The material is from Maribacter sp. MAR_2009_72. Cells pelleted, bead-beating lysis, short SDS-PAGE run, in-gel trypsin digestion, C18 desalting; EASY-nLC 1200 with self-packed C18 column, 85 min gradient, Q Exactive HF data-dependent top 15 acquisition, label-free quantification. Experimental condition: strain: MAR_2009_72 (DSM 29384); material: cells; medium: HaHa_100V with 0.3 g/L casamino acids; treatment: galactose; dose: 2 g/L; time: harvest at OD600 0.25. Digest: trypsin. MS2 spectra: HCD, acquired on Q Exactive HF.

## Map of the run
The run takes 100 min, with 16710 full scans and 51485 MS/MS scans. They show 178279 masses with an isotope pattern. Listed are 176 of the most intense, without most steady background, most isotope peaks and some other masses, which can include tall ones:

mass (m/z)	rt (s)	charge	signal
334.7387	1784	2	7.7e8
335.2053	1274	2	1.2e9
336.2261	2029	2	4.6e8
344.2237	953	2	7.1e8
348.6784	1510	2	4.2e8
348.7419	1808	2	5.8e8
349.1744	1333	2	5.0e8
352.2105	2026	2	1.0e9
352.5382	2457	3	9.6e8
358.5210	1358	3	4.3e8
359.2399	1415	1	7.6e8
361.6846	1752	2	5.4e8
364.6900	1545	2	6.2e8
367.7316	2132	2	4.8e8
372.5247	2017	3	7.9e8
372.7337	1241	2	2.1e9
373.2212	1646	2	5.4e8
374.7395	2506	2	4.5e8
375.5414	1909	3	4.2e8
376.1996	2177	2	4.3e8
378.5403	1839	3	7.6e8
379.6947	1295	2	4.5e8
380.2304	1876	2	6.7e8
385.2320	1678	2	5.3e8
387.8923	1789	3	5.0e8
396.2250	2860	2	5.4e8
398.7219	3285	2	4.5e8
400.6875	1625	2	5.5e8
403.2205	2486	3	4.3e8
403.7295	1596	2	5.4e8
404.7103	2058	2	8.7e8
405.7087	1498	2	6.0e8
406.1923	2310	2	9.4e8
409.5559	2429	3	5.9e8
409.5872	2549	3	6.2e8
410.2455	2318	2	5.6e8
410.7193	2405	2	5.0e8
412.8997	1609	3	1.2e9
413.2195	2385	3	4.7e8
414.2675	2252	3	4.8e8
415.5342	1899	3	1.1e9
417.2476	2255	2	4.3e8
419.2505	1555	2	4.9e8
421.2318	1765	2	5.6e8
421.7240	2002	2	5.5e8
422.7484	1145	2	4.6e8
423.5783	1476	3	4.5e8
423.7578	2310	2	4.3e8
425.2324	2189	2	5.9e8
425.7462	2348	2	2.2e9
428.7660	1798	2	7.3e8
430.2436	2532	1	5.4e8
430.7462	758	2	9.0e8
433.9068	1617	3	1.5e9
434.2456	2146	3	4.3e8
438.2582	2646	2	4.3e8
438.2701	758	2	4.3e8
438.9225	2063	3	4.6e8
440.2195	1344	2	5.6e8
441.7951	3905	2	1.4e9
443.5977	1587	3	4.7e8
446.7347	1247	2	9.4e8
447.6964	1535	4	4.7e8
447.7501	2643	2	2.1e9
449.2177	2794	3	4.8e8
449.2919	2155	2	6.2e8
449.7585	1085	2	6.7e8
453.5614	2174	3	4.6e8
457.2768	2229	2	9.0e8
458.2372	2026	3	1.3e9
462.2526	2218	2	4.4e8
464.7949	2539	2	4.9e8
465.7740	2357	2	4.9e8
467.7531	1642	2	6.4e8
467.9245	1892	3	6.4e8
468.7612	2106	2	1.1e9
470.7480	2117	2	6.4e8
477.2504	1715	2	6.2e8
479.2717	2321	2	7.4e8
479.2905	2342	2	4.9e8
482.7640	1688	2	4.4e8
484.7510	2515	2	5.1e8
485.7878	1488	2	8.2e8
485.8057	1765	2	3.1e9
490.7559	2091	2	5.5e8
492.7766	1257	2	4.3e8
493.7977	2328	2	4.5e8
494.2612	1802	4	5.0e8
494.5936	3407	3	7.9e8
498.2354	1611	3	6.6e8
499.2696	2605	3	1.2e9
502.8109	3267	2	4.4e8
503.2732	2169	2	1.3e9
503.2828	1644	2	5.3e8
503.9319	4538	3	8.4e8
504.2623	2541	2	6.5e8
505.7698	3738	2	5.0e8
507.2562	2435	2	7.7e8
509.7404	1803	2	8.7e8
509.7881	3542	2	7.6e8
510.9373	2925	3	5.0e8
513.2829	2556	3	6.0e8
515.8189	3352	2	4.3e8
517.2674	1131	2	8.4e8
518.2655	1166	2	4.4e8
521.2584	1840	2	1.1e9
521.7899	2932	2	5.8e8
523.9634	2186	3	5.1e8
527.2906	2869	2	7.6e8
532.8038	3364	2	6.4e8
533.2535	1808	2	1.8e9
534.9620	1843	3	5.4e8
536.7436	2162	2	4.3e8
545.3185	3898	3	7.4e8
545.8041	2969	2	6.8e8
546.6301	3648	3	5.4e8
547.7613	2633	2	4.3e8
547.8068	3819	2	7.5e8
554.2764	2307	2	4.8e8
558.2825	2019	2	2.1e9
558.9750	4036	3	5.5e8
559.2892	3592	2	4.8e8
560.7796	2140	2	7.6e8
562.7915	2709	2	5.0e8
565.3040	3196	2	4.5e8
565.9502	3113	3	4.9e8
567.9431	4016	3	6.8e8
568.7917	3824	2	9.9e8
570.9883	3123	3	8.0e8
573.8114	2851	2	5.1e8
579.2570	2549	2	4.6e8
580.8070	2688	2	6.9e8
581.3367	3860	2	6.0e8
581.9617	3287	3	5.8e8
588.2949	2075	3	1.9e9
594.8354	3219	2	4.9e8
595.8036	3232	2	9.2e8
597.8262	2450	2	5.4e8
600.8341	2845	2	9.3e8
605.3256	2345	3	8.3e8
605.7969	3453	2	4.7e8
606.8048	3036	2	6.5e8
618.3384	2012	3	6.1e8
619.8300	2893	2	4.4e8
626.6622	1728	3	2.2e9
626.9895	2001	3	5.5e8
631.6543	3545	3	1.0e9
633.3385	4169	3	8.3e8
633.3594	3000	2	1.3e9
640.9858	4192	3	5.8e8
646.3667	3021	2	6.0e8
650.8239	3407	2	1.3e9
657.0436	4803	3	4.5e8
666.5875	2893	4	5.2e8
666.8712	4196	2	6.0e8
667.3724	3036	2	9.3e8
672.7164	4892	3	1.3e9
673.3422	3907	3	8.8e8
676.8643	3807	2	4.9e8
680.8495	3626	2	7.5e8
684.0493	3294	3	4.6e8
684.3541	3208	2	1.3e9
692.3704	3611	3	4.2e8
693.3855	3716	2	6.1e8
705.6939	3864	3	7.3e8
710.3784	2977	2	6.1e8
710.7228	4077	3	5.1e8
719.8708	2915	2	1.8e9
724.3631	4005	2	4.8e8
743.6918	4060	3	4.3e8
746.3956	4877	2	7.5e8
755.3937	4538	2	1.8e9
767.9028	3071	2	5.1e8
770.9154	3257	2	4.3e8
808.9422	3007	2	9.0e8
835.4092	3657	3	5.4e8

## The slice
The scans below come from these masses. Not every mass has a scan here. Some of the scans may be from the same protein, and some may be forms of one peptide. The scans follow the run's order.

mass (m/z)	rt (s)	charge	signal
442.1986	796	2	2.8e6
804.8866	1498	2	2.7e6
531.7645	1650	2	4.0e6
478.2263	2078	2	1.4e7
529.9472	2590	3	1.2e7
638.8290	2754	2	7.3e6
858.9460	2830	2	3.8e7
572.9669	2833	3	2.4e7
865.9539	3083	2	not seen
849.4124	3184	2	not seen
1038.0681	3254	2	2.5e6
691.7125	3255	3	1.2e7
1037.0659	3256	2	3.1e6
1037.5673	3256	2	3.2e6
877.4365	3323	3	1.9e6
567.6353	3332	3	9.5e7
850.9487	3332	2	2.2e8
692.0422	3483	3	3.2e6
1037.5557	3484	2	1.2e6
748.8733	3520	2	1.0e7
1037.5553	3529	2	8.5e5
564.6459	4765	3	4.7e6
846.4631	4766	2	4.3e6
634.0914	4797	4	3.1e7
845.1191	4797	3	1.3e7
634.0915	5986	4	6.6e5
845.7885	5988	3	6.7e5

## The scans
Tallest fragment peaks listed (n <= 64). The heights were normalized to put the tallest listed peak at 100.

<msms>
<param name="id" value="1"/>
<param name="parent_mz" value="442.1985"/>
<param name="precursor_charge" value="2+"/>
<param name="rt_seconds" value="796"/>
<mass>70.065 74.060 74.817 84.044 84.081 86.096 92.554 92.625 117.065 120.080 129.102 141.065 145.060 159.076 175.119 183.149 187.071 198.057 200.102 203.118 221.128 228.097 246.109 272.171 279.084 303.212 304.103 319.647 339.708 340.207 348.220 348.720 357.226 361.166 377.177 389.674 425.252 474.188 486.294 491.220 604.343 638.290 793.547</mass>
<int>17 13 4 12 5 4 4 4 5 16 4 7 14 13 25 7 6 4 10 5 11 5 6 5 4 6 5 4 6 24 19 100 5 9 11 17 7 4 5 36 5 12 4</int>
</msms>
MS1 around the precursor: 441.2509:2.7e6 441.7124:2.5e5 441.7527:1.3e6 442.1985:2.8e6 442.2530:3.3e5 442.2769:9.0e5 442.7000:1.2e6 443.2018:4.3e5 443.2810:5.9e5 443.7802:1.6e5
Proposed peptides:
- SGTFNSDR, 99%
Matched peaks: 74.06 -> imm(T) | 117.07 -> a2+ | 120.08 -> imm(F) | 145.06 -> b2+ | 175.12 -> y1+ | 228.10 -> b3-H2O+ | 246.11 -> b3+ | 319.65 -> y5++ | 361.17 -> y6-H2O++ | 377.18 -> y3+ | 389.67 -> y7-H2O++ | 491.22 -> y4+ | 638.29 -> y5+

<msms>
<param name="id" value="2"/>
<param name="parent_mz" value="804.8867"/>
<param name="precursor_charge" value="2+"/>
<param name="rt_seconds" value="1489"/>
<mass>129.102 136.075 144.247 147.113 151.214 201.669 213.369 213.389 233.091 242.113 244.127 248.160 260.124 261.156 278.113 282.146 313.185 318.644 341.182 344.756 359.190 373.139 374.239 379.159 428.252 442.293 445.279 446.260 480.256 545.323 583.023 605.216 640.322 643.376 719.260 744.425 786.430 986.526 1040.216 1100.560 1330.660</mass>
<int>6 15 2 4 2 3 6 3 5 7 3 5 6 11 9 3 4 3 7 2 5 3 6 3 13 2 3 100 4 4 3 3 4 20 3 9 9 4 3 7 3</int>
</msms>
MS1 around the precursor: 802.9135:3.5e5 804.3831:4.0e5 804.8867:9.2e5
Proposed peptides:
- YNTENNQTPTALNK as its M+1 isotope, 99%
Matched peaks: 129.10 -> y1-H2O+ | 136.08 -> imm(Y) | 147.11 -> y1+ | 244.13 -> y2-NH3+ | 261.16 -> y2+ | 278.11 -> b2+ | 374.24 -> y3+ | 379.16 -> b3+ | 428.25 -> y4-NH3+ | 445.28 -> y4+ | 605.22 -> b5-NH3+ | 643.38 -> y6+ | 719.26 -> b6-NH3+ | 744.43 -> y7+ | 986.53 -> y9+ | 1100.56 -> y10+ | 1330.66 -> y12+

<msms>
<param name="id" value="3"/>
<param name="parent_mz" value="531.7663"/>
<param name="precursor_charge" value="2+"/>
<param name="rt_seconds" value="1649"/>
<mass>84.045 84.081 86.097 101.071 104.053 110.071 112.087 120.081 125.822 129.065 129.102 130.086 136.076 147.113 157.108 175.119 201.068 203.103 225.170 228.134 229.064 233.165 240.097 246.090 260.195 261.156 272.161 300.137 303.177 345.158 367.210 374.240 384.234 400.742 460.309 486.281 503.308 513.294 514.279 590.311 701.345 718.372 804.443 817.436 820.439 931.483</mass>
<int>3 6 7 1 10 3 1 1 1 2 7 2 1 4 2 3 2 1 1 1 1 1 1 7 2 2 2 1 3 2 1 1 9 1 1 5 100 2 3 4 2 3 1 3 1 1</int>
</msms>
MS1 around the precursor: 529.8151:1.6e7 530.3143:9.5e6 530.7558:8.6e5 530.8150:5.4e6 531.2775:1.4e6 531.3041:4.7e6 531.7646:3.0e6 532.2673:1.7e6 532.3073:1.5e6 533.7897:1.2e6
Proposed peptides:
- MNVQSELNK, 99%
Matched peaks: 84.05 -> imm(E-H2O) | 84.08 -> imm(K-NH3) | 86.10 -> imm(L/I) | 101.07 -> imm(Q) | 104.05 -> imm(M) | 129.10 -> y1-H2O+ | 130.09 -> y1-NH3+ | 147.11 -> y1+ | 229.06 -> b2-NH3+ | 246.09 -> b2+ | 261.16 -> y2+ | 345.16 -> b3+ | 374.24 -> y3+ | 590.31 -> y5+ | 701.35 -> y6-NH3+ | 718.37 -> y6+ | 817.44 -> y7+ | 931.48 -> y8+

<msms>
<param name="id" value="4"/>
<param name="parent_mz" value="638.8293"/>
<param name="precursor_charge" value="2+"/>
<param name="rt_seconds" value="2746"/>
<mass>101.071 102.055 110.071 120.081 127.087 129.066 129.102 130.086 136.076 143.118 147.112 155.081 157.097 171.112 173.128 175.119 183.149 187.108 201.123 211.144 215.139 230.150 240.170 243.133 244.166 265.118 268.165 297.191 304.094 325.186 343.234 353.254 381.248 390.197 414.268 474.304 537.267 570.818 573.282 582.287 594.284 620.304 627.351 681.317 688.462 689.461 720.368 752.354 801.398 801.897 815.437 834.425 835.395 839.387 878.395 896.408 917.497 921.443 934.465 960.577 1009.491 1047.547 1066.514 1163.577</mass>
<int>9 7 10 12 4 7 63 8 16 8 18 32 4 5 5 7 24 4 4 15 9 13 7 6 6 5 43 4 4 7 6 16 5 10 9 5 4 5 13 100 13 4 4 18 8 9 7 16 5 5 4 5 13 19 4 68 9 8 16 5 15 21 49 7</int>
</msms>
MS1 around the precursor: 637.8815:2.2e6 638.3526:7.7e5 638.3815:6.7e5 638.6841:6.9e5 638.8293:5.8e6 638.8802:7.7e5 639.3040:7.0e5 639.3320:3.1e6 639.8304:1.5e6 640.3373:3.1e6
Proposed peptides:
- LPGLGSASGFGGEK, 99%
Matched peaks: 102.06 -> imm(E) | 120.08 -> imm(F) | 127.09 -> internal PG-CO | 129.10 -> y1-H2O+ | 130.09 -> y1-NH3+ | 143.12 -> internal GL-CO | 147.11 -> y1+ | 155.08 -> internal PG | 171.11 -> internal GL | 183.15 -> a2+ | 211.14 -> b2+ | 240.17 -> a3+ | 268.17 -> b3+ | 325.19 -> internal PGLG | 353.25 -> a4+ | 381.25 -> b4+ | 390.20 -> y4+ | 537.27 -> y5+ | 573.28 -> y13-H2O++ | 582.29 -> y13++ | 594.28 -> y6+ | 681.32 -> y7+ | 752.35 -> y8+ | 839.39 -> y9+ | 878.40 -> y10-H2O+ | 896.41 -> y10+ | 1009.49 -> y11+ | 1066.51 -> y12+

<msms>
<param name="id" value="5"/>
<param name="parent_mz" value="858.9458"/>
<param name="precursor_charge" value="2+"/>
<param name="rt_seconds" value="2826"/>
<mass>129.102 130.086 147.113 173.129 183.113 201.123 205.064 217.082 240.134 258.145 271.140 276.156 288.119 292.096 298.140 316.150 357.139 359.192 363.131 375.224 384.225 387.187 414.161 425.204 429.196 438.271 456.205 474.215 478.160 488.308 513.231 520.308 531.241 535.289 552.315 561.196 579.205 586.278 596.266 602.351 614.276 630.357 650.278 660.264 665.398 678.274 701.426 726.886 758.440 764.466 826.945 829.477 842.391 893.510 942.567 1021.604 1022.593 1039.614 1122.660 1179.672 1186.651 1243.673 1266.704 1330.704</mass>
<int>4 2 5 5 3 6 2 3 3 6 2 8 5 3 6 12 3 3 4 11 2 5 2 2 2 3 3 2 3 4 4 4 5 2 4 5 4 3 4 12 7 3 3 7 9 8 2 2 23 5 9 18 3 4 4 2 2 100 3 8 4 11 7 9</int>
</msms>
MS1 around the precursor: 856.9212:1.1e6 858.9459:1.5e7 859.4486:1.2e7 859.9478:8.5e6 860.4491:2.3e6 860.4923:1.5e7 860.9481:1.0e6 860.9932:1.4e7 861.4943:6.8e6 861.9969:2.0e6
Proposed peptides:
- VTDASGM(ox)PLAGVNIVEK, 99%
Matched peaks: 129.10 -> y1-H2O+ | 130.09 -> y1-NH3+ | 147.11 -> y1+ | 173.13 -> a2+ | 183.11 -> b2-H2O+ | 201.12 -> b2+ | 205.06 -> internal GM(ox) | 217.08 -> internal TD | 258.15 -> y2-H2O+ | 271.14 -> internal GVN | 276.16 -> y2+ | 288.12 -> internal TDA | 292.10 -> internal SGM(ox) | 298.14 -> b3-H2O+ | 316.15 -> b3+ | 359.19 -> a4+ | 363.13 -> internal ASGM(ox) | 375.22 -> y3+ | 384.23 -> internal GVNI | 387.19 -> b4+ | 438.27 -> internal PLAGV | 456.21 -> b5-H2O+ | 474.22 -> b5+ | 488.31 -> y4+ | 513.23 -> b6-H2O+ | 520.31 -> y10++ | 531.24 -> b6+ | 552.32 -> internal PLAGVN | 602.35 -> y5+ | 614.28 -> b7-CH4SO+ | 650.28 -> a7+ | 660.26 -> b7-H2O+ | 678.27 -> b7+ | 701.43 -> y6+ | 758.44 -> y7+ | 826.95 -> precursor-CH4SO++ | 829.48 -> y8+ | 942.57 -> y9+ | 1021.60 -> y10-H2O+ | 1022.59 -> y10-NH3+ | 1039.61 -> y10+ | 1179.67 -> y12-CH4SO+ | 1186.65 -> y11+ | 1243.67 -> y12+ | 1266.70 -> y13-CH4SO+ | 1330.70 -> y13+

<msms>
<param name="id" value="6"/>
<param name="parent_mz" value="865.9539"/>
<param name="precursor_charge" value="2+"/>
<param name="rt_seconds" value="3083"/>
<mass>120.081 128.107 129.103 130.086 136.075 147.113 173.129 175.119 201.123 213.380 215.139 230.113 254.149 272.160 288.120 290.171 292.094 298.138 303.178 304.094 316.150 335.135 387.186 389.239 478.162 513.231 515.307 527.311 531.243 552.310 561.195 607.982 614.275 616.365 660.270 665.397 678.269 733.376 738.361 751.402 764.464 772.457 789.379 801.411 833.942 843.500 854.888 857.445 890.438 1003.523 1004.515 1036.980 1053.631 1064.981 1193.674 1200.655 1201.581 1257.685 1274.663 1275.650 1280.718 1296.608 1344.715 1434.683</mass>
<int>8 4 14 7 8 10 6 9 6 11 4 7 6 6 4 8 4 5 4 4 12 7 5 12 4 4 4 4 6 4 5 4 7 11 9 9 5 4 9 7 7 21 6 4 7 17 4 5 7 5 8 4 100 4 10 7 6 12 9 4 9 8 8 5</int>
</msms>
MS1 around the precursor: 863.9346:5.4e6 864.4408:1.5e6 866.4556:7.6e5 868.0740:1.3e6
Against scan 5, the neutral mass is about 14.02 Da heavier. Recurring here: scan 5's b2+, b3+, b4+, b6+, b7+ and y1+. Moved by the same mass: scan 5's y2+ to 290.17, y3+ to 389.24, y5+ to 616.37, y7+ to 772.46, y8+ to 843.50.
Proposed peptides:
- VTDASGM(ox)PLAGVNIVE(me)K, 90%
Matched peaks: 129.10 -> y1-H2O+ | 130.09 -> y1-NH3+ | 147.11 -> y1+ | 173.13 -> a2+ | 201.12 -> b2+ | 272.16 -> y2-H2O+ | 288.12 -> internal TDA | 290.17 -> y2+ | 292.09 -> internal SGM(ox) | 298.14 -> b3-H2O+ | 316.15 -> b3+ | 387.19 -> b4+ | 389.24 -> y3+ | 513.23 -> b6-H2O+ | 527.31 -> y10++ | 531.24 -> b6+ | 552.31 -> internal PLAGVN | 614.28 -> b7-CH4SO+ | 616.37 -> y5+ | 660.27 -> b7-H2O+ | 678.27 -> b7+ | 772.46 -> y7+ | 843.50 -> y8+ | 857.45 -> precursor-NH3++ | 1053.63 -> y10+ | 1200.66 -> y11+ | 1257.69 -> y12+ | 1280.72 -> y13-CH4SO+ | 1344.72 -> y13+

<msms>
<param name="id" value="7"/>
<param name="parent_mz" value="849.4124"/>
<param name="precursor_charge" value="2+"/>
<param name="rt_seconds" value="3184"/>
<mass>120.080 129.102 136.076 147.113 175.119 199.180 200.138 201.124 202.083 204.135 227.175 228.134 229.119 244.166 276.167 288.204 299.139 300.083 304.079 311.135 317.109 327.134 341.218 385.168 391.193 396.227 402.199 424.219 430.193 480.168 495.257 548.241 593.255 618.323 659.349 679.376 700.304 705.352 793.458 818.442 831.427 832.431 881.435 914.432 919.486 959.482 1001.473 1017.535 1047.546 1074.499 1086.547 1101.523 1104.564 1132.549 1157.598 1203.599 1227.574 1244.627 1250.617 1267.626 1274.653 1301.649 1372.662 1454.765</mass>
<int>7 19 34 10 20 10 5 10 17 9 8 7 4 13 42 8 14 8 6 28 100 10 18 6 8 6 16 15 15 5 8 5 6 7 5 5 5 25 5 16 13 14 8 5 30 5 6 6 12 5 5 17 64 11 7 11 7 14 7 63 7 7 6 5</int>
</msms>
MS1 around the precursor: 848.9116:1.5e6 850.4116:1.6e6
Proposed peptides: unassigned
Seems to contain ions of: SNDIYGQTLSNLDTR [z=2] - 175.12 -> y1+ | 202.08 -> b2+ | 276.17 -> y2+ | 317.11 -> b3+ | 391.19 -> y3+ | 430.19 -> b4+ | 593.26 -> b5+ | 618.32 -> y5+ | 705.35 -> y6+ | 818.44 -> y7+ | 919.49 -> y8+ | 1047.55 -> y9+ | 1104.56 -> y10+ | 1267.63 -> y11+

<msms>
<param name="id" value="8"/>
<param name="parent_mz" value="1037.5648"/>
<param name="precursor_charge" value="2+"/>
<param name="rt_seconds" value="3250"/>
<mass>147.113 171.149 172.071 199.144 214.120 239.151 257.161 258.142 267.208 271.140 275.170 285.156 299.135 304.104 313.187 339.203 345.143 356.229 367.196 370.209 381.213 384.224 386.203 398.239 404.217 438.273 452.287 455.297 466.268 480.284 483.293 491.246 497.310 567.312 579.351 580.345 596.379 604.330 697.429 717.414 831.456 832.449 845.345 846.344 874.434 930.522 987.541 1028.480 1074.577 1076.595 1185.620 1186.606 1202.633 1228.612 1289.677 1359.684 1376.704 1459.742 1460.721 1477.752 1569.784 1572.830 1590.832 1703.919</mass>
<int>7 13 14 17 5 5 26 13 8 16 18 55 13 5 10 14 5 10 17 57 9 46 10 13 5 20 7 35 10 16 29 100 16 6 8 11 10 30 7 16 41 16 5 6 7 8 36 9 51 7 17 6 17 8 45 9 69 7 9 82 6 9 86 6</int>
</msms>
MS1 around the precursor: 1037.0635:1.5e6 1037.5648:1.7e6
Proposed peptides:
- VVNGILTSSQSGVNLISEQK as its M+1 isotope, 99%
Matched peaks: 147.11 -> y1+ | 171.15 -> a2+ | 172.07 -> internal NG | 199.14 -> b2+ | 214.12 -> internal VN | 257.16 -> y2-H2O+ | 258.14 -> y2-NH3+ | 271.14 -> internal VNG | 275.17 -> y2+ | 285.16 -> internal NGI | 313.19 -> b3+ | 345.14 -> internal SEQ | 370.21 -> b4+ | 384.22 -> internal VNGI | 386.20 -> y3-H2O+ | 398.24 -> internal NGIL | 404.22 -> y3+ | 455.30 -> a5+ | 466.27 -> b5-NH3+ | 483.29 -> b5+ | 491.25 -> y4+ | 579.35 -> b6-NH3+ | 596.38 -> b6+ | 604.33 -> y5+ | 697.43 -> b7+ | 717.41 -> y6+ | 831.46 -> y7+ | 930.52 -> y8+ | 987.54 -> y9+ | 1074.58 -> y10+ | 1185.62 -> y11-NH3+ | 1202.63 -> y11+ | 1289.68 -> y12+ | 1359.68 -> y13-NH3+ | 1376.70 -> y13+ | 1459.74 -> y14-H2O+ | 1460.72 -> y14-NH3+ | 1477.75 -> y14+ | 1572.83 -> y15-H2O+ | 1590.83 -> y15+ | 1703.92 -> y16+

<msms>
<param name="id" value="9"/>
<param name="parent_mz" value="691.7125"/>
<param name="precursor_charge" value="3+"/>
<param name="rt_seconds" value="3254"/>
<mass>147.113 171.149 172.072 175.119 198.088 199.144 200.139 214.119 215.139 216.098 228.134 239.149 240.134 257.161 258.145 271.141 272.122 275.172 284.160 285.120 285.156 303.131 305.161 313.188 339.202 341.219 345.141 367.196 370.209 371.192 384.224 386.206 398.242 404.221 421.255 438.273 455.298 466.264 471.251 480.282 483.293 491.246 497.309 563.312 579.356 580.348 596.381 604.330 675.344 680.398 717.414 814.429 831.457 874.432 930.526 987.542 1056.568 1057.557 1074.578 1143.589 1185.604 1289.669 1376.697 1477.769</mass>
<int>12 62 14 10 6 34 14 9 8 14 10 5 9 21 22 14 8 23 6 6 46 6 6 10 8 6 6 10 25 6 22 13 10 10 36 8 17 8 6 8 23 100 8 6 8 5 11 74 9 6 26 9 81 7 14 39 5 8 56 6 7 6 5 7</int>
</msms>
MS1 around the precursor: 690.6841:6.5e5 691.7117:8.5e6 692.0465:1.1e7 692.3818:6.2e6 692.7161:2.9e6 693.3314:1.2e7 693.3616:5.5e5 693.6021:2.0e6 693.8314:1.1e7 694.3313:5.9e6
Proposed peptides:
- VVNGILTSSQSGVNLISEQK, 99%
Matched peaks: 147.11 -> y1+ | 171.15 -> a2+ | 172.07 -> internal NG | 198.09 -> internal SQ-H2O | 199.14 -> b2+ | 200.14 -> internal NL-CO | 214.12 -> internal VN | 215.14 -> internal LT | 216.10 -> internal SQ | 228.13 -> internal NL | 257.16 -> y2-H2O+ | 258.15 -> y2-NH3+ | 271.14 -> internal VNG | 275.17 -> y2+ | 285.12 -> internal SSQ-H2O | 285.16 -> internal NGI | 303.13 -> internal SSQ | 313.19 -> b3+ | 341.22 -> internal NLI | 345.14 -> internal SEQ | 370.21 -> b4+ | 384.22 -> internal VNGI | 386.21 -> y3-H2O+ | 398.24 -> internal NGIL | 455.30 -> a5+ | 466.26 -> b5-NH3+ | 483.29 -> b5+ | 491.25 -> y4+ | 579.36 -> b6-NH3+ | 596.38 -> b6+ | 604.33 -> y5+ | 680.40 -> b7-NH3+ | 717.41 -> y6+ | 814.43 -> y7-NH3+ | 831.46 -> y7+ | 930.53 -> y8+ | 987.54 -> y9+ | 1056.57 -> y10-H2O+ | 1057.56 -> y10-NH3+ | 1074.58 -> y10+ | 1185.60 -> y11-NH3+ | 1289.67 -> y12+ | 1376.70 -> y13+

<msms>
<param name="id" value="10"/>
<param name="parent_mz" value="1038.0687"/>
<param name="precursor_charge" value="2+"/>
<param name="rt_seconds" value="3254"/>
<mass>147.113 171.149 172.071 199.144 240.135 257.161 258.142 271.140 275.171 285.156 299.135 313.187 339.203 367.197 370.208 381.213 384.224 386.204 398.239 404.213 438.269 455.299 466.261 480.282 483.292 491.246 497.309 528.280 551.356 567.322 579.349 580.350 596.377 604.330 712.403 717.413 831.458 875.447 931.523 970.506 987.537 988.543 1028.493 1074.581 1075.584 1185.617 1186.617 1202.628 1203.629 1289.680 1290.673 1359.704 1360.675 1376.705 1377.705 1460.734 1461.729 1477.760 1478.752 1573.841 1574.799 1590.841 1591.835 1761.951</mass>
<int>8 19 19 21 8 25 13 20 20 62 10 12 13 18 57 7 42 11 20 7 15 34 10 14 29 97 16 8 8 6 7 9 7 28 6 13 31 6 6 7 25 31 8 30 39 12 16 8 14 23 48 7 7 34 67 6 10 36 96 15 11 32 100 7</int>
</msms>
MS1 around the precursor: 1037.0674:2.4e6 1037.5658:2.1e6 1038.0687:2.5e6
Proposed peptides:
- VVNGILTSSQSGVNLISEQK as its M+2 isotope, 98%
Matched peaks: 147.11 -> y1+ | 171.15 -> a2+ | 172.07 -> internal NG | 199.14 -> b2+ | 257.16 -> y2-H2O+ | 258.14 -> y2-NH3+ | 271.14 -> internal VNG | 275.17 -> y2+ | 285.16 -> internal NGI | 313.19 -> b3+ | 370.21 -> b4+ | 384.22 -> internal VNGI | 386.20 -> y3-H2O+ | 398.24 -> internal NGIL | 404.21 -> y3+ | 455.30 -> a5+ | 466.26 -> b5-NH3+ | 483.29 -> b5+ | 491.25 -> y4+ | 579.35 -> b6-NH3+ | 580.35 -> b6-NH3+ M+1 | 596.38 -> b6+ | 604.33 -> y5+ | 717.41 -> y6+ | 831.46 -> y7+ | 987.54 -> y9+ | 988.54 -> y9+ M+1 | 1074.58 -> y10+ | 1075.58 -> y10+ M+1 | 1185.62 -> y11-NH3+ | 1186.62 -> y11-NH3+ M+1 | 1202.63 -> y11+ | 1203.63 -> y11+ M+1 | 1289.68 -> y12+ | 1290.67 -> y12+ M+1 | 1376.71 -> y13+ | 1377.71 -> y13+ M+1 | 1460.73 -> y14-NH3+ | 1461.73 -> y14-NH3+ M+1 | 1477.76 -> y14+ | 1478.75 -> y14+ M+1 | 1590.84 -> y15+ | 1591.84 -> y15+ M+1

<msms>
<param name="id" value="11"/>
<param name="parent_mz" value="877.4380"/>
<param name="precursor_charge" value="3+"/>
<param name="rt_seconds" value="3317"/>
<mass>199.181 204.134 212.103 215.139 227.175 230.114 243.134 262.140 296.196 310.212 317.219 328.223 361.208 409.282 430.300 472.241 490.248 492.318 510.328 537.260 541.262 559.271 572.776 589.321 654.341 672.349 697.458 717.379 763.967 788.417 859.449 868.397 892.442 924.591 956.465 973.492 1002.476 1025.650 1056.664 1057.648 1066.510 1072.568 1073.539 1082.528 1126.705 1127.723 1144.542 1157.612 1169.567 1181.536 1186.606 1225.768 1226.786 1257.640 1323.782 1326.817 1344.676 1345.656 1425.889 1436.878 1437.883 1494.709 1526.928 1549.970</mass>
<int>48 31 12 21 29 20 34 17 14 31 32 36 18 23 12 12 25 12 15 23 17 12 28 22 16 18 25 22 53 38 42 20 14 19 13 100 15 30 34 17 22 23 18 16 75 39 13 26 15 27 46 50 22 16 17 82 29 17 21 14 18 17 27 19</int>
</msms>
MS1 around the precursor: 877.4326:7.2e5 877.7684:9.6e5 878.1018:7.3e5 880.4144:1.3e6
Proposed peptides:
- LETQSLSQDAAAASANVNAAQVEVDK, 99%
Matched peaks: 212.10 -> internal AAS-H2O | 215.14 -> a2+ | 230.11 -> internal AAS | 243.13 -> b2+ | 262.14 -> y2+ | 361.21 -> y3+ | 472.24 -> b4+ | 490.25 -> y4+ | 541.26 -> b5-H2O+ | 559.27 -> b5+ | 589.32 -> y5+ | 654.34 -> b6-H2O+ | 672.35 -> b6+ | 717.38 -> y6+ | 788.42 -> y7+ | 859.45 -> y8+ | 956.47 -> y9-NH3+ | 973.49 -> y9+ | 1002.48 -> b9+ | 1072.57 -> y10+ | 1144.54 -> b11+ | 1169.57 -> y11-NH3+ | 1186.61 -> y11+ | 1257.64 -> y12+ | 1344.68 -> y13+

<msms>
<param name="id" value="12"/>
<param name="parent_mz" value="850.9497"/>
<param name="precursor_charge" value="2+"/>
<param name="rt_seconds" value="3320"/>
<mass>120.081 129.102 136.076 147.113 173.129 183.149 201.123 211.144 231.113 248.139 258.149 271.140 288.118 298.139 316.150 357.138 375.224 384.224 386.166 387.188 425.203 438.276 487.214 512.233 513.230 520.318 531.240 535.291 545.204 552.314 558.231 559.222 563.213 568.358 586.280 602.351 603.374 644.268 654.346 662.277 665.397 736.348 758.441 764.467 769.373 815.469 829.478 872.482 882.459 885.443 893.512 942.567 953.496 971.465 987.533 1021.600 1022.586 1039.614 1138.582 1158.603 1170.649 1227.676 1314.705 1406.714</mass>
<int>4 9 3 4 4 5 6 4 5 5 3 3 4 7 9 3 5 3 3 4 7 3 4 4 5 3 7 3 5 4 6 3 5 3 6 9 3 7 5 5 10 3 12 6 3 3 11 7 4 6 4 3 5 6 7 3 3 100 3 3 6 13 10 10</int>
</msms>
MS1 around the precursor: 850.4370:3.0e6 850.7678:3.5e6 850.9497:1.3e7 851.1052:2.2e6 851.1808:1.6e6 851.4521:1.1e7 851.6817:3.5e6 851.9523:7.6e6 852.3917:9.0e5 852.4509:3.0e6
Compared with scan 5, this peptide measures about 15.99 Da lighter. The peaks in common include scan 5's b6+, y1+, y3+, y5+, y7+, y8+, y9+ and y10+. Moved by the same mass: that scan's b7+ to 662.28, y11+ to 1170.65, y12+ to 1227.68, y13+ to 1314.71.
Proposed peptides:
- VTDASGMPLAGVNIVEK, 99%
Matched peaks: 129.10 -> y1-H2O+ | 147.11 -> y1+ | 173.13 -> a2+ | 183.15 -> internal PL-CO | 201.12 -> b2+ | 211.14 -> internal PL | 271.14 -> internal GVN | 288.12 -> internal TDA | 298.14 -> b3-H2O+ | 316.15 -> b3+ | 375.22 -> y3+ | 384.22 -> internal GVNI | 387.19 -> b4+ | 513.23 -> b6-H2O+ | 531.24 -> b6+ | 552.31 -> internal PLAGVN | 602.35 -> y5+ | 644.27 -> b7-H2O+ | 662.28 -> b7+ | 758.44 -> y7+ | 829.48 -> y8+ | 942.57 -> y9+ | 1021.60 -> y10-H2O+ | 1022.59 -> y10-NH3+ | 1039.61 -> y10+ | 1170.65 -> y11+ | 1227.68 -> y12+ | 1314.71 -> y13+

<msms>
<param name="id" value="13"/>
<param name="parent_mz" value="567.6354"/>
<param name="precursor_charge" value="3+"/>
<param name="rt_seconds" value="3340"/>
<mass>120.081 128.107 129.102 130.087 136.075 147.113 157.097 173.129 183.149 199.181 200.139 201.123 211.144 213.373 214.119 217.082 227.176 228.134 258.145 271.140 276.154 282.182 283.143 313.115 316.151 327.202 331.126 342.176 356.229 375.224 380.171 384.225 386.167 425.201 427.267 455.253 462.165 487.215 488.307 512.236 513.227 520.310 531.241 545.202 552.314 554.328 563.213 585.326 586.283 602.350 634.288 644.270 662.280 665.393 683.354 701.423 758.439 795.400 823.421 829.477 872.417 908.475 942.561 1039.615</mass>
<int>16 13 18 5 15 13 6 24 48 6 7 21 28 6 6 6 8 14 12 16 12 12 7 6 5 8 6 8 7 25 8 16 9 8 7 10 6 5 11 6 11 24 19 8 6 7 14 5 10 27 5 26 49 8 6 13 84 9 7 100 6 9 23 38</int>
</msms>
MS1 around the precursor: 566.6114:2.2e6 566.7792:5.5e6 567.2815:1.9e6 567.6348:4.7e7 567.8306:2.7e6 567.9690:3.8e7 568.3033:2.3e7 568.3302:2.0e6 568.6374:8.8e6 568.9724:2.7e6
The same neutral mass as scan 12, at another charge and at about the same time. Shared peaks include scan 12's b7+, y1+, y3+, y5+, y7+, y8+, y9+ and y10+.
Proposed peptides:
- VTDASGMPLAGVNIVEK, 99%
Matched peaks: 129.10 -> y1-H2O+ | 130.09 -> y1-NH3+ | 147.11 -> y1+ | 157.10 -> internal GV | 173.13 -> a2+ | 183.15 -> internal PL-CO | 200.14 -> internal NI-CO | 201.12 -> b2+ | 211.14 -> internal PL | 214.12 -> internal VN | 217.08 -> internal TD | 228.13 -> internal NI | 258.15 -> y2-H2O+ | 271.14 -> internal GVN | 276.15 -> y2+ | 282.18 -> internal PLA | 316.15 -> b3+ | 327.20 -> internal VNI | 331.13 -> internal DASG | 342.18 -> internal AGVN | 375.22 -> y3+ | 384.23 -> internal GVNI | 488.31 -> y4+ | 513.23 -> b6-H2O+ | 520.31 -> y10++ | 531.24 -> b6+ | 552.31 -> internal PLAGVN | 585.33 -> y5-NH3+ | 602.35 -> y5+ | 634.29 -> a7+ | 644.27 -> b7-H2O+ | 662.28 -> b7+ | 701.42 -> y6+ | 758.44 -> y7+ | 829.48 -> y8+ | 872.42 -> b9+ | 942.56 -> y9+ | 1039.62 -> y10+

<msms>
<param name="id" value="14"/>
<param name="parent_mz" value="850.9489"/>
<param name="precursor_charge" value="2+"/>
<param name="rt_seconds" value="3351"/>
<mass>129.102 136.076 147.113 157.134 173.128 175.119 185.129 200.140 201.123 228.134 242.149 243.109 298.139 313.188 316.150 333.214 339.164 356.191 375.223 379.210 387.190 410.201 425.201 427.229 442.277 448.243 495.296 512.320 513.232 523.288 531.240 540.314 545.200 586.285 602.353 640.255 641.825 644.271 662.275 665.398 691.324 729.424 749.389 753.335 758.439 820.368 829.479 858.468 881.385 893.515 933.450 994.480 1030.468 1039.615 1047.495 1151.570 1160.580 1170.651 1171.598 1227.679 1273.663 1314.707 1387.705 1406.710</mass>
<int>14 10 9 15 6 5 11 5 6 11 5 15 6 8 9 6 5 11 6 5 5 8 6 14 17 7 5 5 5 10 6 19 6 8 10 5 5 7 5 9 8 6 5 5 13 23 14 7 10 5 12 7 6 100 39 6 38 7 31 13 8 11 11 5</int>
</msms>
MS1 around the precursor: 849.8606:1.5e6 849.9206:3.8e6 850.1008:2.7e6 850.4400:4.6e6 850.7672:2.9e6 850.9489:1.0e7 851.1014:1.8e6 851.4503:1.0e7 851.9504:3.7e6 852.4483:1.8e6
The same neutral mass as scan 13, at another charge and at about the same time. The peaks in common include that scan's b6+, b7+, y1+, y3+, y5+, y7+, y8+ and y10+.
Proposed peptides:
- VTDASGMPLAGVNIVEK, 99%
Matched peaks: 129.10 -> y1-H2O+ | 147.11 -> y1+ | 173.13 -> a2+ | 201.12 -> b2+ | 228.13 -> internal AGV | 242.15 -> internal LAG | 298.14 -> b3-H2O+ | 316.15 -> b3+ | 375.22 -> y3+ | 387.19 -> b4+ | 513.23 -> b6-H2O+ | 531.24 -> b6+ | 602.35 -> y5+ | 644.27 -> b7-H2O+ | 662.28 -> b7+ | 758.44 -> y7+ | 829.48 -> y8+ | 1039.62 -> y10+ | 1170.65 -> y11+ | 1227.68 -> y12+ | 1314.71 -> y13+

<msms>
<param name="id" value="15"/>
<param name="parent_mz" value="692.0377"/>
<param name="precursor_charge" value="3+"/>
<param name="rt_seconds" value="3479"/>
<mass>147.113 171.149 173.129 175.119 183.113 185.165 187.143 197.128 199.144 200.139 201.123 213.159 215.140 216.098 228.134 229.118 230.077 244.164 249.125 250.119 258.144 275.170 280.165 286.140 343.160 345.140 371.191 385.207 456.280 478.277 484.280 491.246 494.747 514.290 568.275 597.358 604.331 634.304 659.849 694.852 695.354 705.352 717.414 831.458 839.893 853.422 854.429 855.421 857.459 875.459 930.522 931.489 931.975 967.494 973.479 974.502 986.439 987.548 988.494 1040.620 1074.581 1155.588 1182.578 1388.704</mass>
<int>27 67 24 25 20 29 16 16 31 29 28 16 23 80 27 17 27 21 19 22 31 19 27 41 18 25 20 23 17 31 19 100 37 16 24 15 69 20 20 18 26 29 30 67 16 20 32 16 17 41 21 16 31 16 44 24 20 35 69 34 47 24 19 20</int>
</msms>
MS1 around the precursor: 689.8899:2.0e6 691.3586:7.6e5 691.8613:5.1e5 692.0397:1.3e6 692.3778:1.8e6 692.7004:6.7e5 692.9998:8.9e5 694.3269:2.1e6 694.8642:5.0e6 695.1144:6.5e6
Against scan 9, the neutral mass is about 0.98 Da heavier. Shared peaks include that scan's y2+, y4+, y5+, y6+, y7+, y8+, y9+ and y10+. Shifted by that mass: scan 9's b4+ to 371.19, b5+ to 484.28, b6+ to 597.36.
Proposed peptides:
- VVN(deam)GILTSSQSGVNLISEQK, 95%
Matched peaks: 147.11 -> y1+ | 171.15 -> a2+ | 199.14 -> b2+ | 258.14 -> y2-NH3+ | 275.17 -> y2+ | 286.14 -> internal N(deam)GI | 345.14 -> internal SEQ | 371.19 -> b4+ | 385.21 -> internal VN(deam)GI | 456.28 -> a5+ | 484.28 -> b5+ | 491.25 -> y4+ | 597.36 -> b6+ | 604.33 -> y5+ | 717.41 -> y6+ | 831.46 -> y7+ | 930.52 -> y8+ | 987.55 -> y9+ | 1074.58 -> y10+

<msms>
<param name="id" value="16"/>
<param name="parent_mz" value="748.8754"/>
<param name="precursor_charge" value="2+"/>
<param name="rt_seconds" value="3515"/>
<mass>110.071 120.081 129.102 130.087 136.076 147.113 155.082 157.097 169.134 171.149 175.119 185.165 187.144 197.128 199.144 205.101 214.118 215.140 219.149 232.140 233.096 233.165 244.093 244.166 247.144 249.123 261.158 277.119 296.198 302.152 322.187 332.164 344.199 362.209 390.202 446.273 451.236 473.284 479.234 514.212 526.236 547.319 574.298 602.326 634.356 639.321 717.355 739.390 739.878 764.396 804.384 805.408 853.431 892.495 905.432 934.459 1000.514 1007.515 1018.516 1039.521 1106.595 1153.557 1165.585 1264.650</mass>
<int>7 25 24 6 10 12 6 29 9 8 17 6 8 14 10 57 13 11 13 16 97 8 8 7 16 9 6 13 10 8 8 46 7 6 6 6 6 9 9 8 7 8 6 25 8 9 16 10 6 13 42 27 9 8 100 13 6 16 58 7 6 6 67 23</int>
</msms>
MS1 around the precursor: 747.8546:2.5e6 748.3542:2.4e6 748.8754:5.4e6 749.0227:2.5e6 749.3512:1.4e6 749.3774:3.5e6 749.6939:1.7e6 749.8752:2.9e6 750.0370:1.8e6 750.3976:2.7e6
Proposed peptides:
- TMVFLTSDELQGR, 99%
Matched peaks: 120.08 -> imm(F) | 175.12 -> y1+ | 187.14 -> internal LT-CO | 197.13 -> internal LT-H2O | 205.10 -> a2+ | 215.14 -> internal LT | 219.15 -> internal VF-CO | 232.14 -> y2+ | 233.10 -> b2+ | 233.17 -> internal FL-CO | 247.14 -> internal VF | 261.16 -> internal FL | 332.16 -> b3+ | 344.20 -> internal FLT-H2O | 362.21 -> internal FLT | 451.24 -> a4+ | 473.28 -> y4+ | 479.23 -> b4+ | 602.33 -> y5+ | 717.36 -> y6+ | 804.38 -> y7+ | 905.43 -> y8+ | 1000.51 -> y9-H2O+ | 1018.52 -> y9+ | 1165.59 -> y10+ | 1264.65 -> y11+

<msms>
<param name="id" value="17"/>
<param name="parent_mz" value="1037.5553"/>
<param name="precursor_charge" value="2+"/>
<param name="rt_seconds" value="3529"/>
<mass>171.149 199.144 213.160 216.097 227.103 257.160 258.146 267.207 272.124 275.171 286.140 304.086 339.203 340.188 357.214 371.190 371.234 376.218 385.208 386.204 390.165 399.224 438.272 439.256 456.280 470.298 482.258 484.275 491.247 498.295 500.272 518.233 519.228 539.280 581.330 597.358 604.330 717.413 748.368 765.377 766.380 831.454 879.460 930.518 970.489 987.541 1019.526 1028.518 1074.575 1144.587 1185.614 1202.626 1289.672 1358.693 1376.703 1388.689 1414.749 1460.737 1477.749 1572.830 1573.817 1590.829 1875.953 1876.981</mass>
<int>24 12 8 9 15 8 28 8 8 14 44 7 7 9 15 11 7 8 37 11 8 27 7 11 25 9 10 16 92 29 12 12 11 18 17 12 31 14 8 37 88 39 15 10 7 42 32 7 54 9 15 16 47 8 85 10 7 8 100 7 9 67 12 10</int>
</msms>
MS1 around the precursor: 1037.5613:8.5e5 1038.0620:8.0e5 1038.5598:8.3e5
Same neutral mass as scan 15, at another charge. Recurring here: scan 15's y2+, y4+, y5+, y6+, y7+, y8+, y9+ and y10+.
Proposed peptides:
- VVN(deam)GILTSSQSGVNLISEQK, 98%
Matched peaks: 171.15 -> a2+ | 199.14 -> b2+ | 216.10 -> internal SQ | 257.16 -> y2-H2O+ | 258.15 -> y2-NH3+ | 272.12 -> internal VN(deam)G | 275.17 -> y2+ | 286.14 -> internal N(deam)GI | 371.19 -> b4+ | 385.21 -> internal VN(deam)GI | 386.20 -> y3-H2O+ | 399.22 -> internal N(deam)GIL | 456.28 -> a5+ | 484.28 -> b5+ | 491.25 -> y4+ | 597.36 -> b6+ | 604.33 -> y5+ | 717.41 -> y6+ | 831.45 -> y7+ | 930.52 -> y8+ | 987.54 -> y9+ | 1074.58 -> y10+ | 1144.59 -> b12+ | 1185.61 -> y11-NH3+ | 1202.63 -> y11+ | 1289.67 -> y12+ | 1358.69 -> y13-H2O+ | 1376.70 -> y13+ | 1460.74 -> y14-NH3+ | 1477.75 -> y14+ | 1572.83 -> y15-H2O+ | 1573.82 -> y15-NH3+ | 1590.83 -> y15+ | 1875.95 -> y18+

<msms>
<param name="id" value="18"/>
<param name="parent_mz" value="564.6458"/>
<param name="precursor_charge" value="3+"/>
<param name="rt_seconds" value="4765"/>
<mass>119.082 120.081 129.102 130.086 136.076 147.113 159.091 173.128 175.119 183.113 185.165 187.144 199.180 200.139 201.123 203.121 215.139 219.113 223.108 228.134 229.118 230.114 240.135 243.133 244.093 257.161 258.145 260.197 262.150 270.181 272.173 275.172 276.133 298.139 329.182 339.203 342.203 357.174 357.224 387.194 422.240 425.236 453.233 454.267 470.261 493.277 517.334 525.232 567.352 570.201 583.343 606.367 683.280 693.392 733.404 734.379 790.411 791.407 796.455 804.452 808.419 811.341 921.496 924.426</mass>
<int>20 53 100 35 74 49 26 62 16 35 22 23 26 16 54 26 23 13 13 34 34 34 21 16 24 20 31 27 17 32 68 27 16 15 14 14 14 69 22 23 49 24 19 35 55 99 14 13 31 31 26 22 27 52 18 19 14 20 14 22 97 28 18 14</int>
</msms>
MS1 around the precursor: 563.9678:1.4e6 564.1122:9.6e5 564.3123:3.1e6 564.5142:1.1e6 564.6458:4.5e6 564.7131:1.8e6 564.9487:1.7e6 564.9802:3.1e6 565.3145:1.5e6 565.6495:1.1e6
Proposed peptides:
- LNELLSTLDSIAFQK, 99%
Matched peaks: 120.08 -> imm(F) | 129.10 -> y1-H2O+ | 130.09 -> y1-NH3+ | 147.11 -> y1+ | 200.14 -> a2+ | 228.13 -> b2+ | 257.16 -> y2-H2O+ | 258.15 -> y2-NH3+ | 275.17 -> y2+ | 329.18 -> a3+ | 357.17 -> b3+ | 422.24 -> y3+ | 453.23 -> b4-NH3+ | 470.26 -> b4+ | 493.28 -> y4+ | 583.34 -> b5+ | 606.37 -> y5+ | 693.39 -> y6+ | 790.41 -> y7-H2O+ | 808.42 -> y7+ | 921.50 -> y8+

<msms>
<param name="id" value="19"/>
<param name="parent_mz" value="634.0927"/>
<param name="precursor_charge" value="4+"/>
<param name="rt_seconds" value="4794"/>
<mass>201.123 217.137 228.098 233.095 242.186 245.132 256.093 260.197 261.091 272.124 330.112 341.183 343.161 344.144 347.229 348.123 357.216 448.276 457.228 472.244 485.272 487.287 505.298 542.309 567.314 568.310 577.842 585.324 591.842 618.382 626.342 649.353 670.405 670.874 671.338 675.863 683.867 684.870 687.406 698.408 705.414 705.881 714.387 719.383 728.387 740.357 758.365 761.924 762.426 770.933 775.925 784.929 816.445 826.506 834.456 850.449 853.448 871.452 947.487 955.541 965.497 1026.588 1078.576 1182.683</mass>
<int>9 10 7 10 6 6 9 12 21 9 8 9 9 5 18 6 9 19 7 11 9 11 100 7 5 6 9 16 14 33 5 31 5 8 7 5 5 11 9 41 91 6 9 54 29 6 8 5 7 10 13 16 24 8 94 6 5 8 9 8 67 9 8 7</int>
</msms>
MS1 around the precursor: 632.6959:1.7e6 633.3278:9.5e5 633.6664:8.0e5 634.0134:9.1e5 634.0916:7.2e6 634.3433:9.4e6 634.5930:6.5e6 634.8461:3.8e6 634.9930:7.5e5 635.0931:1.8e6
Proposed peptides:
- KLDDLLKEAGVDASLMESLGTSIK, 99%
Matched peaks: 201.12 -> internal SL | 217.14 -> internal LM-CO | 233.10 -> internal ME-CO | 242.19 -> b2+ | 245.13 -> internal LM | 260.20 -> y2+ | 261.09 -> internal ME | 272.12 -> internal GVD | 330.11 -> internal MES-H2O | 343.16 -> internal AGVD | 344.14 -> internal LDD | 347.23 -> y3+ | 348.12 -> internal MES | 357.22 -> b3+ | 448.28 -> y4+ | 457.23 -> internal LDDL | 472.24 -> b4+ | 487.29 -> y5-H2O+ | 505.30 -> y5+ | 542.31 -> b10++ | 567.31 -> b5-H2O+ | 585.32 -> b5+ | 591.84 -> b11++ | 618.38 -> y6+ | 649.35 -> b12++ | 675.86 -> b13-H2O++ | 684.87 -> b13++ | 687.41 -> y7-H2O+ | 698.41 -> b6+ | 705.41 -> y7+ | 719.38 -> b14-H2O++ | 728.39 -> b14++ | 775.93 -> b15-H2O++ | 784.93 -> b15++ | 816.45 -> y8-H2O+ | 826.51 -> b7+ | 834.46 -> y8+ | 850.45 -> b16++ | 947.49 -> y9-H2O+ | 955.54 -> b8+ | 965.50 -> y9+ | 1026.59 -> b9+ | 1078.58 -> y10+ | 1182.68 -> b11+

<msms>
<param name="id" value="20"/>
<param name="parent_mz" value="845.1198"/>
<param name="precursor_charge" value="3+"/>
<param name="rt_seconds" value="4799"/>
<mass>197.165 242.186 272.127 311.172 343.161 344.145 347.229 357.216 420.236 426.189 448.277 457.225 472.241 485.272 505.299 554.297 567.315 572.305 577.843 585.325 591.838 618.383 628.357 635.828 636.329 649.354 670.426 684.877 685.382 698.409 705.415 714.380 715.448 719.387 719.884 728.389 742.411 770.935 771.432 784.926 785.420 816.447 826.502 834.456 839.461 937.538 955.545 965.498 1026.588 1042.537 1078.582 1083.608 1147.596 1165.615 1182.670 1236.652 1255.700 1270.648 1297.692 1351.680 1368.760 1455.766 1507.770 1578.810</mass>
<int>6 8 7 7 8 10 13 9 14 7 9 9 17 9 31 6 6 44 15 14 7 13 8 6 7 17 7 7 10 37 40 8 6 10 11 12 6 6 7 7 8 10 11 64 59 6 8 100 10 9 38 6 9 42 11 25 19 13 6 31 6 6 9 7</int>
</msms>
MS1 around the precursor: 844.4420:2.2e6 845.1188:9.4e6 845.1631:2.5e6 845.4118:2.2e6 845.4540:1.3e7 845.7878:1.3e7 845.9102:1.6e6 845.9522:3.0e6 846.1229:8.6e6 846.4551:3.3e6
Same neutral mass as scan 19, in a different charge state and at about the same time. The peaks in common include scan 19's y3+, y4+, y5+, y6+, y7+, y8+, y9+ and y10+.
Proposed peptides:
- KLDDLLKEAGVDASLMESLGTSIK, 99%
Matched peaks: 242.19 -> b2+ | 343.16 -> internal AGVD | 344.15 -> internal LDD | 347.23 -> y3+ | 357.22 -> b3+ | 448.28 -> y4+ | 472.24 -> b4+ | 505.30 -> y5+ | 567.32 -> b5-H2O+ | 585.33 -> b5+ | 591.84 -> b11++ | 618.38 -> y6+ | 649.35 -> b12++ | 684.88 -> b13++ | 685.38 -> b13++ M+1 | 698.41 -> b6+ | 705.42 -> y7+ | 719.39 -> b14-H2O++ | 719.88 -> b14-H2O++ M+1 | 728.39 -> b14++ | 784.93 -> b15++ | 816.45 -> y8-H2O+ | 826.50 -> b7+ | 834.46 -> y8+ | 937.54 -> b8-H2O+ | 955.55 -> b8+ | 965.50 -> y9+ | 1026.59 -> b9+ | 1078.58 -> y10+ | 1083.61 -> b10+ | 1147.60 -> y11-H2O+ | 1165.62 -> y11+ | 1182.67 -> b11+ | 1236.65 -> y12+ | 1297.69 -> b12+ | 1351.68 -> y13+ | 1455.77 -> b14+ | 1507.77 -> y15+ | 1578.81 -> y16+

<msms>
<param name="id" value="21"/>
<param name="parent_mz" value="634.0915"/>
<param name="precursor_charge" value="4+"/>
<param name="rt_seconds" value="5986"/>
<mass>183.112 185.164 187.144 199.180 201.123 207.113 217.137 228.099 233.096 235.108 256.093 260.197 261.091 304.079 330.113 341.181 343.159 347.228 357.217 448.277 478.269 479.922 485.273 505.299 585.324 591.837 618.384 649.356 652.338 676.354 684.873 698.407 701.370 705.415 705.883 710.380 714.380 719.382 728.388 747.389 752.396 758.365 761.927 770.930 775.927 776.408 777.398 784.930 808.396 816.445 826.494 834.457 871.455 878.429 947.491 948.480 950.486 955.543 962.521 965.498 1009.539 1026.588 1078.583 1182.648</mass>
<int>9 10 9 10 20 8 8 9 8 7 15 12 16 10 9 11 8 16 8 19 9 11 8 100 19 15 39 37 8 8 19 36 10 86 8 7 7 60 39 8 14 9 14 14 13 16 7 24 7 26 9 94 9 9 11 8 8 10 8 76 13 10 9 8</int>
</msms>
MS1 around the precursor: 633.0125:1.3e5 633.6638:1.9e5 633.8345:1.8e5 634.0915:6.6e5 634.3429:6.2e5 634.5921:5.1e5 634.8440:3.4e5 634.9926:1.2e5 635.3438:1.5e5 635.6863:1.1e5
Same neutral mass as scan 20, in a different charge state, but 20 min later. Shared peaks include scan 20's y3+, y4+, y5+, y6+, y7+, y8+, y9+ and y10+.
Proposed peptides:
- KLDDLLKEAGVDASLMESLGTSIK, 99%
Matched peaks: 183.11 -> internal SL-H2O | 201.12 -> internal SL | 233.10 -> internal ME-CO | 260.20 -> y2+ | 261.09 -> internal ME | 343.16 -> internal AGVD | 347.23 -> y3+ | 357.22 -> b3+ | 448.28 -> y4+ | 505.30 -> y5+ | 585.32 -> b5+ | 591.84 -> b11++ | 618.38 -> y6+ | 649.36 -> b12++ | 684.87 -> b13++ | 698.41 -> b6+ | 705.42 -> y7+ | 719.38 -> b14-H2O++ | 728.39 -> b14++ | 775.93 -> b15-H2O++ | 784.93 -> b15++ | 816.45 -> y8-H2O+ | 826.49 -> b7+ | 834.46 -> y8+ | 947.49 -> y9-H2O+ | 948.48 -> y9-NH3+ | 955.54 -> b8+ | 965.50 -> y9+ | 1026.59 -> b9+ | 1078.58 -> y10+

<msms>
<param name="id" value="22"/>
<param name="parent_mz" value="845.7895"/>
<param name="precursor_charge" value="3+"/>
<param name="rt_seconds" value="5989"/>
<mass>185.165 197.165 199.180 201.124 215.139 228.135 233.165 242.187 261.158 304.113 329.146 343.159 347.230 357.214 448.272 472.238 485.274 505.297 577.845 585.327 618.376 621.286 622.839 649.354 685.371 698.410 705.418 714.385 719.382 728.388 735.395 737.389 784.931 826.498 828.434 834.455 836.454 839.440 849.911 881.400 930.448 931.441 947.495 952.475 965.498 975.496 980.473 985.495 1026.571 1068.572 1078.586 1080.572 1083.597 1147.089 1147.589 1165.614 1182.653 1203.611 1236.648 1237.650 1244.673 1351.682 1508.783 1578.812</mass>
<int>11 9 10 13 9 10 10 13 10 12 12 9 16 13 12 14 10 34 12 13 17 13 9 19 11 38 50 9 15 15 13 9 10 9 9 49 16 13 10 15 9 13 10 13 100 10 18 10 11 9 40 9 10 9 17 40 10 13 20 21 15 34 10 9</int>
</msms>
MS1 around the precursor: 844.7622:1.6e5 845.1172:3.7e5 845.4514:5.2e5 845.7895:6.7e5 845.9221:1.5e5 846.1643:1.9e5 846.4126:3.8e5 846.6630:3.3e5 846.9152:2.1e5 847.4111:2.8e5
Proposed peptides:
- KLDDLLKEAGVDASLMESLGTSIK as its M+2 isotope, 99%
Matched peaks: 201.12 -> internal SL | 228.14 -> internal AGV | 242.19 -> b2+ | 343.16 -> internal AGVD | 347.23 -> y3+ | 357.21 -> b3+ | 448.27 -> y4+ | 472.24 -> b4+ | 505.30 -> y5+ | 585.33 -> b5+ | 618.38 -> y6+ | 649.35 -> b12++ | 698.41 -> b6+ | 705.42 -> y7+ | 719.38 -> b14-H2O++ | 728.39 -> b14++ | 784.93 -> b15++ | 826.50 -> b7+ | 834.46 -> y8+ | 839.44 -> precursor-NH3+++ | 947.50 -> y9-H2O+ | 965.50 -> y9+ | 1026.57 -> b9+ | 1078.59 -> y10+ | 1080.57 -> y21-NH3++ | 1083.60 -> b10+ | 1147.59 -> y11-H2O+ | 1165.61 -> y11+ | 1182.65 -> b11+ | 1236.65 -> y12+ | 1237.65 -> y12+ M+1 | 1351.68 -> y13+ | 1578.81 -> y16+

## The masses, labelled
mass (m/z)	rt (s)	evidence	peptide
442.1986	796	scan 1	SGTFNSDR
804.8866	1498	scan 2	YNTENNQTPTALNK as its M+1 isotope
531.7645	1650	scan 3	MNVQSELNK
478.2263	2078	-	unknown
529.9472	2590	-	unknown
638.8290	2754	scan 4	LPGLGSASGFGGEK
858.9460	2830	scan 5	VTDASGM(ox)PLAGVNIVEK
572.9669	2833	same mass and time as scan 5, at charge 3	VTDASGM(ox)PLAGVNIVEK
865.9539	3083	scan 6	VTDASGM(ox)PLAGVNIVE(me)K
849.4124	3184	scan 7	unknown
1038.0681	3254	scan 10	VVNGILTSSQSGVNLISEQK as its M+2 isotope
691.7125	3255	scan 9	VVNGILTSSQSGVNLISEQK
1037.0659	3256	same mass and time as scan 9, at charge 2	VVNGILTSSQSGVNLISEQK
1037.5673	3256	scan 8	VVNGILTSSQSGVNLISEQK as its M+1 isotope
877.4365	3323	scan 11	LETQSLSQDAAAASANVNAAQVEVDK
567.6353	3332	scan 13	VTDASGMPLAGVNIVEK
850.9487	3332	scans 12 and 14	VTDASGMPLAGVNIVEK
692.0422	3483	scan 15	VVN(deam)GILTSSQSGVNLISEQK
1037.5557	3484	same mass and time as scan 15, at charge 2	VVN(deam)GILTSSQSGVNLISEQK
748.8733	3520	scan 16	TMVFLTSDELQGR
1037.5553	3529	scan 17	VVN(deam)GILTSSQSGVNLISEQK
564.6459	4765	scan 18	LNELLSTLDSIAFQK
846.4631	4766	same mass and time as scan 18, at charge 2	LNELLSTLDSIAFQK
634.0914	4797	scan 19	KLDDLLKEAGVDASLMESLGTSIK
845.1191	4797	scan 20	KLDDLLKEAGVDASLMESLGTSIK
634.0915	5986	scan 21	KLDDLLKEAGVDASLMESLGTSIK
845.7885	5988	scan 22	KLDDLLKEAGVDASLMESLGTSIK as its M+2 isotope